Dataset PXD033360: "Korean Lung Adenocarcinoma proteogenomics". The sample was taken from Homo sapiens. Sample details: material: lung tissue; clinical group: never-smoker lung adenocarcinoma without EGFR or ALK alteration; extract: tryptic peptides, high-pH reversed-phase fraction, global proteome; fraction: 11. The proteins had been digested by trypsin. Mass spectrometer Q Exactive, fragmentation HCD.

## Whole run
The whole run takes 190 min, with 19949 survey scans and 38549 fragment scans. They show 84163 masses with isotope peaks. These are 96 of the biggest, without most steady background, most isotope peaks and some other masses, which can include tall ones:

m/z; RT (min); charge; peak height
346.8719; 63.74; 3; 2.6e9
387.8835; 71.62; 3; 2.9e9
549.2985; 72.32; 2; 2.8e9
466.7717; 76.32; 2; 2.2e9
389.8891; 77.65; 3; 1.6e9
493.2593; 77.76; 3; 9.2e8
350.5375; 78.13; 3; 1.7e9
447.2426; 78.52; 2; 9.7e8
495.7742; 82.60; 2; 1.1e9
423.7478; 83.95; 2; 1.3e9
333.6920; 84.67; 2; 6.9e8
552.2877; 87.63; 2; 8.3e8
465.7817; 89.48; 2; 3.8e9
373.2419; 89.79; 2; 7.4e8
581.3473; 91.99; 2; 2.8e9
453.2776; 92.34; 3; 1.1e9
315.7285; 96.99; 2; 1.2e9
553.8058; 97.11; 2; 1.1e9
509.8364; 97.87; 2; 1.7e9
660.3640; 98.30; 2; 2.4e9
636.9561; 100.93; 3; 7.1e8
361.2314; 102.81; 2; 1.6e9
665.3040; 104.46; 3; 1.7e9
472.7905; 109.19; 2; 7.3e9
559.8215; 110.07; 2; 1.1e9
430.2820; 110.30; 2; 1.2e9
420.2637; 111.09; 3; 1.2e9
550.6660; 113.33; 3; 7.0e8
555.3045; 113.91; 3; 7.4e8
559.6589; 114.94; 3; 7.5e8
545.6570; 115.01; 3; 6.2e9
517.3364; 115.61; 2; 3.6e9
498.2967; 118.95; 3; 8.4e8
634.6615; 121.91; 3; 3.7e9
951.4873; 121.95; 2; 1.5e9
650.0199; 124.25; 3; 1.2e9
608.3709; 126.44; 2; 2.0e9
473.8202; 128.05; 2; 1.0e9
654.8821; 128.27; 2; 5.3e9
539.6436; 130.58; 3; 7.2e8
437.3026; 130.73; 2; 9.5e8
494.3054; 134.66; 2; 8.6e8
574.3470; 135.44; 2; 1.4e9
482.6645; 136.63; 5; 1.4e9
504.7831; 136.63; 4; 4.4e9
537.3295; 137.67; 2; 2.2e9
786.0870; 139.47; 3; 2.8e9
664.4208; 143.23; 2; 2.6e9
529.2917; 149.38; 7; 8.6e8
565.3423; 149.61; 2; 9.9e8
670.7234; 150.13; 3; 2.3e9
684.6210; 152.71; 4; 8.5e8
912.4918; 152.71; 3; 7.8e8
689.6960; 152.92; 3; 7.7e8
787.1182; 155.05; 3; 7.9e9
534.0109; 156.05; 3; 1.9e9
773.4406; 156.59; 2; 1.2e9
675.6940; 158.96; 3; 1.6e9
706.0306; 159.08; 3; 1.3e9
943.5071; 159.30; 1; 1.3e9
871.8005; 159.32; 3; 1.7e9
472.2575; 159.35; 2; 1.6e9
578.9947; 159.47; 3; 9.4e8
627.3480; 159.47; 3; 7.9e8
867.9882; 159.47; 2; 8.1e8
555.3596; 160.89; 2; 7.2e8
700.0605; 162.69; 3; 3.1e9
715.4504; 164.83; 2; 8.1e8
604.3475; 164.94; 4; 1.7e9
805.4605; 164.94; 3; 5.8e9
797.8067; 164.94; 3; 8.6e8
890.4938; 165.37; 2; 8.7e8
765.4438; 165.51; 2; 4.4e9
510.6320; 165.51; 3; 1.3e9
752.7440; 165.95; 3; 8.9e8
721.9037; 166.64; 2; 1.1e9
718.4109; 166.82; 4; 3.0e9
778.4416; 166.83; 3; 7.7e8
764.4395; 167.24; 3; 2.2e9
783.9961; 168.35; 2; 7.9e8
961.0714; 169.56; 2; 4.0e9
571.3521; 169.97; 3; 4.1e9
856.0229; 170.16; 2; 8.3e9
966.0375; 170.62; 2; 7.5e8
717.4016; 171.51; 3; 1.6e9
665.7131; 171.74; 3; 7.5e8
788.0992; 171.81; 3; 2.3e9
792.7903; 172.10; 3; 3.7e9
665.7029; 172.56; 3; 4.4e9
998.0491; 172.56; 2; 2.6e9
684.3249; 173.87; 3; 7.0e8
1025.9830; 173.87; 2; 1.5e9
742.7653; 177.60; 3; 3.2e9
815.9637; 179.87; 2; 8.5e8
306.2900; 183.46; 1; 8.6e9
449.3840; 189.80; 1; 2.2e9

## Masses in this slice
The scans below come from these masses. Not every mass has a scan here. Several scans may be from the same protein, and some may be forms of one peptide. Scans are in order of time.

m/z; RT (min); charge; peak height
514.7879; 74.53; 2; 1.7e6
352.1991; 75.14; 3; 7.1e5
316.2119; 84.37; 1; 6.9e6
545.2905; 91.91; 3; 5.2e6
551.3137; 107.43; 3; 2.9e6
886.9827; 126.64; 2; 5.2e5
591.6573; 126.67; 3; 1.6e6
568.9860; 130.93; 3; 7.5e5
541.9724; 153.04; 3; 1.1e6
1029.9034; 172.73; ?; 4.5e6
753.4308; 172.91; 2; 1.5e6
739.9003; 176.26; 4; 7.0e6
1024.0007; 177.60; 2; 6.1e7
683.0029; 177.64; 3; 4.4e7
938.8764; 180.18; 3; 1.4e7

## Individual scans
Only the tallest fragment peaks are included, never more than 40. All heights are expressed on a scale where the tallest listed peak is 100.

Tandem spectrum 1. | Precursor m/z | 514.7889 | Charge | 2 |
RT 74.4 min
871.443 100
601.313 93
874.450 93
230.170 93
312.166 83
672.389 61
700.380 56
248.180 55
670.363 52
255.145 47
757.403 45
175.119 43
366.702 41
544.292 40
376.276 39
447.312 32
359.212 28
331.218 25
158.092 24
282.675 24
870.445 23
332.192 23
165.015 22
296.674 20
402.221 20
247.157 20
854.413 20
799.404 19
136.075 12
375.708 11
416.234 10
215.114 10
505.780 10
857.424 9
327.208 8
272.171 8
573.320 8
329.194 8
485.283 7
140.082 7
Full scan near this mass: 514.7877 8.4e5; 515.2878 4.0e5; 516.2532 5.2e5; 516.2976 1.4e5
Assignments:
m/z 158.092: y1-NH3
m/z 175.119: y1
m/z 230.170: intact tag
m/z 255.145: y2-NH3
m/z 272.171: y2
m/z 312.166: y3-NH3
m/z 329.194: y3
m/z 331.218: a1
m/z 359.212: b1
m/z 416.234: b2
m/z 485.283: y5
m/z 505.780: prec-H2O++
m/z 544.292: b3
m/z 573.320: a4
m/z 601.313: b4
m/z 670.363: y7
m/z 672.389: a5
m/z 700.380: b5
m/z 757.403: b6
Potential peptides:
1) [TMT6plex]-EGQGVGPR	0.99

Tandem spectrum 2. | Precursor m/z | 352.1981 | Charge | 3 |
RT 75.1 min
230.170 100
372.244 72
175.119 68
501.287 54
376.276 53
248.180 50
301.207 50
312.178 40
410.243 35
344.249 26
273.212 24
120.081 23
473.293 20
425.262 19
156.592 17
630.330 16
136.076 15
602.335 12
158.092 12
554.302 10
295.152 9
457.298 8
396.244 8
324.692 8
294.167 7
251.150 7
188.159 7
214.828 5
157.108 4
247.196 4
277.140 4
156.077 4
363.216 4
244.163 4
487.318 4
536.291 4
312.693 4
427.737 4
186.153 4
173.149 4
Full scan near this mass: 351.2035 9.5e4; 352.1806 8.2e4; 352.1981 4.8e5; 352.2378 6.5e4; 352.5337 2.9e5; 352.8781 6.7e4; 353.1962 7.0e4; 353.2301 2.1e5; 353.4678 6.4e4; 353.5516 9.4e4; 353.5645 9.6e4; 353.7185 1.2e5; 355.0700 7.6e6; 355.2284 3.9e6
Assignments:
m/z 156.592: y2++
m/z 157.108: y1-H2O
m/z 158.092: y1-NH3
m/z 175.119: y1
m/z 230.170: intact tag
m/z 251.150: internal-LH
m/z 273.212: a1
m/z 294.167: y2-H2O
m/z 295.152: y2-NH3
m/z 301.207: b1
m/z 312.178: y2
m/z 344.249: a2
m/z 372.244: b2
m/z 425.262: y3
m/z 473.293: a3
m/z 501.287: b3
m/z 536.291: y4-H2O
m/z 554.302: y4
m/z 602.335: a4
m/z 630.330: b4
Potential peptides:
1) [TMT6plex]-AAEELHR	0.99

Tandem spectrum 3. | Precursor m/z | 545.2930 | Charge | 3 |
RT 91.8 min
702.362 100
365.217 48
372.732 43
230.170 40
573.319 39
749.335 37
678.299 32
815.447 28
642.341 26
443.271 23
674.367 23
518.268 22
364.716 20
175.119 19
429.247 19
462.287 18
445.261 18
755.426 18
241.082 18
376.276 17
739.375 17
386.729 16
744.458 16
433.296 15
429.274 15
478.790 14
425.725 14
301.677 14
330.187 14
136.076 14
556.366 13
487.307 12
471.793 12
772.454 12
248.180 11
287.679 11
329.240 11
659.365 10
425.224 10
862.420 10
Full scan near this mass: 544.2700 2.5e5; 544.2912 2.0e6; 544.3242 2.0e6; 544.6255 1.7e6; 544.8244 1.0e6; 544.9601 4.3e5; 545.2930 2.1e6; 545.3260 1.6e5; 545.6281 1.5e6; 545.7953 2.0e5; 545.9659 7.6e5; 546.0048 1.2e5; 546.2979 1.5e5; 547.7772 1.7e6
Assignments:
m/z 175.119: y1
m/z 230.170: intact tag
m/z 301.677: b3++
m/z 330.187: b4++
m/z 386.729: b5++
m/z 443.271: b6++
m/z 478.790: b7++
m/z 518.268: y5
m/z 642.341: b4-NH3
m/z 659.365: b4
m/z 678.299: y6
m/z 744.458: a5
m/z 749.335: y7
m/z 755.426: b5-NH3
m/z 772.454: b5
m/z 862.420: y8
Potential peptides:
1) [TMT6plex]-RSEGLLAC[Carbamidomethyl]GTNAR	0.99

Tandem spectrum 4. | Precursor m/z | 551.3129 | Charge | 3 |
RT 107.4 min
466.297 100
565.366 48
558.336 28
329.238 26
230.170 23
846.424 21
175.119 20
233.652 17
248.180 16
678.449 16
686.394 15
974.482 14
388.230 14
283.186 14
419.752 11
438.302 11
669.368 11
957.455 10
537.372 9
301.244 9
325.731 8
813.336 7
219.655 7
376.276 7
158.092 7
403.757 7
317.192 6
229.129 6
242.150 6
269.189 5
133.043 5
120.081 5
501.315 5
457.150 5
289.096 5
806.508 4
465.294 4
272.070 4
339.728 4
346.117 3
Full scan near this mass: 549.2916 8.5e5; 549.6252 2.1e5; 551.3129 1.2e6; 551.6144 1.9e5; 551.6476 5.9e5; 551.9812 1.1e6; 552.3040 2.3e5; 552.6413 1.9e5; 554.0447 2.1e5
Assignments:
m/z 133.043: immonium C(cam)
m/z 158.092: y1-NH3
m/z 175.119: y1
m/z 229.129: y2-NH3
m/z 230.170: intact tag
m/z 233.652: b2++
m/z 242.150: internal-IQ
m/z 283.186: b3++
m/z 289.096: internal-QC[Carbamidomethyl]
m/z 301.244: a1
m/z 317.192: y3
m/z 329.238: b1
m/z 339.728: b4++
m/z 346.117: internal-C[Carbamidomethyl]QG
m/z 388.230: y4
m/z 403.757: b5++
m/z 438.302: a2
m/z 466.297: b2
m/z 501.315: y5
m/z 537.372: a3
m/z 558.336: y6
m/z 565.366: b3
m/z 669.368: y7-NH3
m/z 678.449: b4
m/z 686.394: y7
m/z 806.508: b5
m/z 846.424: y8
m/z 957.455: y9-NH3
m/z 974.482: y9
Potential peptides:
1) [TMT6plex]-VHVIQC[Carbamidomethyl]QGLAAAR	0.99

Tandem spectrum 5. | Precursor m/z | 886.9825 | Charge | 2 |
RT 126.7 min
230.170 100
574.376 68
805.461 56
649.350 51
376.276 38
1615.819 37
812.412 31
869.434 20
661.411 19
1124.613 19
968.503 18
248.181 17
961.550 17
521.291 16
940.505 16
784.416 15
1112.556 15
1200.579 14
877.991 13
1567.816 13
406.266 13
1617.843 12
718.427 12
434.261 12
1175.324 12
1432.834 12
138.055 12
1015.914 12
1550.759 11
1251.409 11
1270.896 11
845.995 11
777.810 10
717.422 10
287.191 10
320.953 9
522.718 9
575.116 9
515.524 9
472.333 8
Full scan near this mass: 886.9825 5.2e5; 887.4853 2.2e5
Assignments:
m/z 230.170: intact tag
m/z 287.191: b1
m/z 376.276: y1
m/z 406.266: a2
m/z 434.261: b2
m/z 521.291: b3
m/z 574.376: y3
m/z 649.350: b4
m/z 661.411: y4
m/z 718.427: y5
m/z 784.416: a5
m/z 805.461: y6
m/z 812.412: b5
m/z 869.434: b6
m/z 940.505: a7
m/z 961.550: y8
m/z 968.503: b7
m/z 1112.556: b9
m/z 1124.613: y9
Potential peptides:
1) [TMT6plex]-GFSQYGVSGSPTK[TMT6plex]	0.99

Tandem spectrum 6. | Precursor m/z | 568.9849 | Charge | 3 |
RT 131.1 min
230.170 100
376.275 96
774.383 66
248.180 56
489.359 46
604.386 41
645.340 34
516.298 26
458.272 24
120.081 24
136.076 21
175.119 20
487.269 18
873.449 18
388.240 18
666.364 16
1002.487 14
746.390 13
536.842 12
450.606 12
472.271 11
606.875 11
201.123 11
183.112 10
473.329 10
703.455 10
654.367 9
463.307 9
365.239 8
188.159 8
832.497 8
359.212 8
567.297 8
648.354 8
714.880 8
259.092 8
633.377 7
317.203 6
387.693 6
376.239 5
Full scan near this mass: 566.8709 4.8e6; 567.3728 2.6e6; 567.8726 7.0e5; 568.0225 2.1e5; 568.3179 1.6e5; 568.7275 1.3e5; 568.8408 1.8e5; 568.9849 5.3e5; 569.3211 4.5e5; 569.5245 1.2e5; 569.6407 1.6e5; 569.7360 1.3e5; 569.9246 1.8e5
Assignments:
m/z 230.170: intact tag
m/z 259.092: internal-EE
m/z 317.203: b1
m/z 376.275: y1
m/z 388.240: b2
m/z 489.359: y2
m/z 516.298: b3
m/z 604.386: y3
m/z 645.340: b4
m/z 703.455: y4
m/z 746.390: a5
m/z 774.383: b5
m/z 832.497: y5
m/z 873.449: b6
m/z 1002.487: b7
Potential peptides:
1) [TMT6plex]-SAQEEVEVDIK[TMT6plex]	0.99

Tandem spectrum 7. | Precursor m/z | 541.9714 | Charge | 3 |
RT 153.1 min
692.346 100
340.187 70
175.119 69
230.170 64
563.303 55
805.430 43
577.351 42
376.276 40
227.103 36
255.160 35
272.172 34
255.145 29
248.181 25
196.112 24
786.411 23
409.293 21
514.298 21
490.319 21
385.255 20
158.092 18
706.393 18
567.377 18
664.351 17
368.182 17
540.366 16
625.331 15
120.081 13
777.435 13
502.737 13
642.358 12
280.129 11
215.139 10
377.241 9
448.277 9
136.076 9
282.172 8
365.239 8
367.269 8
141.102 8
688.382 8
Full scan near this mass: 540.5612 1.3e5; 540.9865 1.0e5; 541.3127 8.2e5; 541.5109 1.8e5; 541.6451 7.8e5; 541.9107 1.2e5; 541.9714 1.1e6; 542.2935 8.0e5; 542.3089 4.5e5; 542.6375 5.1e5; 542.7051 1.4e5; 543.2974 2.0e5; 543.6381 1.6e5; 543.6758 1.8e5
Assignments:
m/z 120.081: immonium F
m/z 230.170: intact tag
m/z 376.276: y1
m/z 377.241: b1
m/z 448.277: b2
m/z 490.319: y2
m/z 563.303: b3
m/z 577.351: y3
m/z 664.351: a4
m/z 688.382: y4-H2O
m/z 692.346: b4
m/z 706.393: y4
m/z 777.435: a5
m/z 805.430: b5
Potential peptides:
1) [TMT6plex]-FADEILESNK[TMT6plex]	0.99

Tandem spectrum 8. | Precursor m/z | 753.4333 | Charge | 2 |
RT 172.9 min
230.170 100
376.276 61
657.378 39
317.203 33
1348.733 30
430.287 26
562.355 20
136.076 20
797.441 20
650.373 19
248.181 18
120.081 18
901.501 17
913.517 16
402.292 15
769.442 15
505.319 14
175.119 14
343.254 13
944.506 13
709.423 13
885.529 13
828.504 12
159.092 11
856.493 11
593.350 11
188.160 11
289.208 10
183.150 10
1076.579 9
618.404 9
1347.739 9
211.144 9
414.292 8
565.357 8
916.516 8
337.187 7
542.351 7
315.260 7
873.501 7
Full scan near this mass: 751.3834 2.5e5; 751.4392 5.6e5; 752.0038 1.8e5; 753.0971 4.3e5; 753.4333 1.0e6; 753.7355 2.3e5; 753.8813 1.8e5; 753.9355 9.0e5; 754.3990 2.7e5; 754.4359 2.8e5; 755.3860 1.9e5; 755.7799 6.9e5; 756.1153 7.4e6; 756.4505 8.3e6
Assignments:
m/z 120.081: immonium F
m/z 136.076: immonium Y
m/z 159.092: immonium W
m/z 230.170: intact tag
m/z 289.208: a1
m/z 317.203: b1
m/z 376.276: y1
m/z 402.292: a2
m/z 430.287: b2
m/z 562.355: y2
m/z 565.357: a3
m/z 593.350: b3
m/z 650.373: b4
m/z 709.423: y3
m/z 769.442: a5
m/z 797.441: b5
m/z 856.493: y4
m/z 913.517: y5
m/z 916.516: a6
m/z 944.506: b6
m/z 1076.579: y6
Potential peptides:
1) [TMT6plex]-SLYGFFWK[TMT6plex]	0.99

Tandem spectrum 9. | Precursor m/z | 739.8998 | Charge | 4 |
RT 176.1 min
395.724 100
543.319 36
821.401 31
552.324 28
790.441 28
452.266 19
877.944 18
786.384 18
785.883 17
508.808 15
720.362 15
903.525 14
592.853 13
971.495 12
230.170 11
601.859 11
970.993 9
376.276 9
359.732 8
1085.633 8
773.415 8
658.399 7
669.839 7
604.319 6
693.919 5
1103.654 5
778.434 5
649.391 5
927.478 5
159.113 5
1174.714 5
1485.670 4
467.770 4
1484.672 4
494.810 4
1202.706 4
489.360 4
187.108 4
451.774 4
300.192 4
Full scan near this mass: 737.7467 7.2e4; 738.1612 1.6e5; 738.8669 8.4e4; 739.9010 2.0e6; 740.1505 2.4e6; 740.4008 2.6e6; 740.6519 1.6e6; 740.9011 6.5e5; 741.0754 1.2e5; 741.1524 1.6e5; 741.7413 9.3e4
Assignments:
m/z 159.113: internal-SV-CO
m/z 187.108: internal-SV
m/z 230.170: intact tag
m/z 300.192: internal-ISV
m/z 376.276: y1
m/z 395.724: b5++
m/z 452.266: b6++
m/z 467.770: y5++
m/z 489.360: y2
m/z 508.808: b7++
m/z 543.319: b8-H2O++
m/z 552.324: b8++
m/z 592.853: b9-H2O++
m/z 601.859: b9++
m/z 604.319: y8++
m/z 649.391: y3
m/z 658.399: b10++
m/z 669.839: y9++
m/z 693.919: b11++
m/z 720.362: y10++
m/z 773.415: b5-NH3
m/z 778.434: y4
m/z 785.883: y11++
m/z 786.384: y11++ 13C
m/z 790.441: b5
m/z 821.401: y12++
m/z 877.944: y13++
m/z 903.525: b6
m/z 927.478: y14++
m/z 970.993: y15++
m/z 971.495: y15++ 13C
m/z 1085.633: b8-H2O
m/z 1174.714: a9
m/z 1202.706: b9
Potential peptides:
1) [TMT6plex]-RFAADIISVLAMTMSGEREC[Carbamidomethyl]LK[TMT6plex]	0.99

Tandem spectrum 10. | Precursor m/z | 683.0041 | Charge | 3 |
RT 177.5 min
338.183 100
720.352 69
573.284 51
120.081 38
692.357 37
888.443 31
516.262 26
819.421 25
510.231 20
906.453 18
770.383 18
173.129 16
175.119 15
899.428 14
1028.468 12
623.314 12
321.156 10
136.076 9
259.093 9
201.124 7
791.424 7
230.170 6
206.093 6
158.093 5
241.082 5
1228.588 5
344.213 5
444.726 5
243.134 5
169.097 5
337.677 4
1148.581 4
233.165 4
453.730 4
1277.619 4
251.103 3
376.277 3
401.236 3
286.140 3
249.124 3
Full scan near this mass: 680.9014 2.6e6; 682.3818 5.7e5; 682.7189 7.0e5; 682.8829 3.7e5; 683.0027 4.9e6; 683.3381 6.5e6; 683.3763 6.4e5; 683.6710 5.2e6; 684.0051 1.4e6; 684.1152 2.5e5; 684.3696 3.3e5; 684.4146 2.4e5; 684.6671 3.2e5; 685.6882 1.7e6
Assignments:
m/z 120.081: immonium F
m/z 136.076: immonium Y
m/z 158.093: y1-NH3
m/z 173.129: internal-SL-CO
m/z 175.119: y1
m/z 201.124: internal-SL
m/z 230.170: intact tag
m/z 241.082: internal-EE-H2O
m/z 243.134: internal-LE
m/z 259.093: internal-EE
m/z 286.140: internal-LGD
m/z 321.156: y2-NH3
m/z 338.183: y2
m/z 344.213: b1
m/z 401.236: b2
m/z 510.231: y4
m/z 516.262: b3
m/z 573.284: b4
m/z 623.314: y5
m/z 692.357: a5
m/z 720.352: b5
m/z 770.383: y6
m/z 791.424: a6
m/z 819.421: b6
m/z 888.443: b7-H2O
m/z 899.428: y7
m/z 906.453: b7
m/z 1028.468: y8
m/z 1148.581: b9
m/z 1228.588: y10
m/z 1277.619: b10
Potential peptides:
1) [TMT6plex]-NGDGFVSLEEFLGDYR	0.99

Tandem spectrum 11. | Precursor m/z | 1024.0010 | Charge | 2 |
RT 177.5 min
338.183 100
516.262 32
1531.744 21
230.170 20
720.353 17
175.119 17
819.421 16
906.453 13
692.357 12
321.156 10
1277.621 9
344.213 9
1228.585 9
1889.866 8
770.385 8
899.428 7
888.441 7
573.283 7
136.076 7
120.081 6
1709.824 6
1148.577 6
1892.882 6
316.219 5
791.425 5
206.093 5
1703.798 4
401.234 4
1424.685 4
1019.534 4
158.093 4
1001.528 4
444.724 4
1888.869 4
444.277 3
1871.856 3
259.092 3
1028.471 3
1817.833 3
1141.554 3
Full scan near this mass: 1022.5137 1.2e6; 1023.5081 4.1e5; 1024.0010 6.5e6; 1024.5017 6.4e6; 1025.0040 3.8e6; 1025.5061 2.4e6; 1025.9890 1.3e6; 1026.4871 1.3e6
Same neutral mass as scan 10, at another charge and at about the same time. The peaks in common include scan 10's b9, b10, y1, y2, y6, y7, y8 and y10.
Assignments:
m/z 120.081: immonium F
m/z 136.076: immonium Y
m/z 158.093: y1-NH3
m/z 175.119: y1
m/z 230.170: intact tag
m/z 259.092: internal-EE
m/z 316.219: a1
m/z 321.156: y2-NH3
m/z 338.183: y2
m/z 344.213: b1
m/z 401.234: b2
m/z 516.262: b3
m/z 573.283: b4
m/z 692.357: a5
m/z 720.353: b5
m/z 770.385: y6
m/z 791.425: a6
m/z 819.421: b6
m/z 888.441: b7-H2O
m/z 899.428: y7
m/z 906.453: b7
m/z 1001.528: b8-H2O
m/z 1019.534: b8
m/z 1028.471: y8
m/z 1141.554: y9
m/z 1148.577: b9
m/z 1228.585: y10
m/z 1277.621: b10
m/z 1424.685: b11
m/z 1531.744: y13
m/z 1703.798: y15
m/z 1709.824: b14
Potential peptides:
1) [TMT6plex]-NGDGFVSLEEFLGDYR	0.99

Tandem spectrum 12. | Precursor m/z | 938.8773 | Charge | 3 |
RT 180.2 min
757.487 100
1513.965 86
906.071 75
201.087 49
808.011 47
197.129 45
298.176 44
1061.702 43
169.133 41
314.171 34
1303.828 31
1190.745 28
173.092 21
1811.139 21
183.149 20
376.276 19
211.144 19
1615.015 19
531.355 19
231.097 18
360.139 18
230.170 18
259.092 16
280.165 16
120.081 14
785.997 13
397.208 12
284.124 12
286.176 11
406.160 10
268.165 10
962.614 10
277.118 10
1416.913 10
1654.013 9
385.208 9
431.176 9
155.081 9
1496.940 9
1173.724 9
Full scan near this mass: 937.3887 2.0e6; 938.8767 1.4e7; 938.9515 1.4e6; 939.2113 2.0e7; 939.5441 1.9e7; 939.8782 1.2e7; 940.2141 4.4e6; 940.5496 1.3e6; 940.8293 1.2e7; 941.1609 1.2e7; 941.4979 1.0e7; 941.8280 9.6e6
Assignments:
m/z 120.081: immonium F
m/z 169.133: internal-PV-CO
m/z 173.092: a2
m/z 183.149: internal-LP-CO
m/z 197.129: internal-PV
m/z 201.087: b2
m/z 211.144: internal-LP
m/z 230.170: intact tag
m/z 231.097: internal-TE
m/z 259.092: internal-EE
m/z 277.118: internal-EF
m/z 280.165: internal-PVT-H2O
m/z 286.176: a3
m/z 298.176: internal-PVT
m/z 314.171: b3
m/z 360.139: internal-TEE
m/z 376.276: y1
m/z 385.208: b4
m/z 406.160: internal-EEF
m/z 431.176: internal-ATEE
m/z 531.355: y7++
m/z 757.487: y11++
m/z 808.011: y12++
m/z 906.071: y14++
m/z 962.614: y15++
m/z 1061.702: y7
m/z 1173.724: y8-NH3
m/z 1190.745: y8
m/z 1303.828: y9
m/z 1416.913: y10
m/z 1496.940: y11-NH3
m/z 1513.965: y11
m/z 1615.015: y12
m/z 1811.139: y14
Potential peptides:
1) AELATEEFLPVTPILEGFVILRK[TMT6plex]	0.99

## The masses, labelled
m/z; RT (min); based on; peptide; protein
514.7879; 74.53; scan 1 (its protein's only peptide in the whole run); [TMT6plex]-EGQGVGPR; GPATCH1 (rests on one peptide)
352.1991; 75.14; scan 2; [TMT6plex]-AAEELHR; MGAT3
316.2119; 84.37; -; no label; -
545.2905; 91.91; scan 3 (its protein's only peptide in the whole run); [TMT6plex]-RSEGLLAC[Carbamidomethyl]GTNAR; SEMA7A (rests on one peptide)
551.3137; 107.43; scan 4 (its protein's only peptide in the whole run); [TMT6plex]-VHVIQC[Carbamidomethyl]QGLAAAR; SYTL1 (rests on one peptide)
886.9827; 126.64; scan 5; [TMT6plex]-GFSQYGVSGSPTK[TMT6plex]; MIOS
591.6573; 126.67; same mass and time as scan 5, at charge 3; [TMT6plex]-GFSQYGVSGSPTK[TMT6plex]; MIOS
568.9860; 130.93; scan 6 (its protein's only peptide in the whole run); [TMT6plex]-SAQEEVEVDIK[TMT6plex]; MIDEAS (rests on one peptide)
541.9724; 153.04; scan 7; [TMT6plex]-FADEILESNK[TMT6plex]; LTN1
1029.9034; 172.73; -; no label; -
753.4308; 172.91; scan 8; [TMT6plex]-SLYGFFWK[TMT6plex]; MGAT3
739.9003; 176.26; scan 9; [TMT6plex]-RFAADIISVLAMTMSGEREC[Carbamidomethyl]LK[TMT6plex]; PSMD2
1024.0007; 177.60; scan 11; [TMT6plex]-NGDGFVSLEEFLGDYR; RCN2
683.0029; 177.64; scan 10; [TMT6plex]-NGDGFVSLEEFLGDYR; RCN2
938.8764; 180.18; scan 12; AELATEEFLPVTPILEGFVILRK[TMT6plex]; PSMD2

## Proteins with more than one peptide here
- Scans 2 and 8: 2 peptides of Beta-1,4-mannosyl-glycoprotein 4-beta-N-acetylglucosaminyltransferase (MGAT3, Q09327). These scans cover residues 89-95 and 347-354 of its 533 residues.
- Scans 9 and 12: 2 peptides of 26S proteasome non-ATPase regulatory subunit 2 (PSMD2, Q13200). These scans cover residues 120-141 and 880-902 of its 908 residues.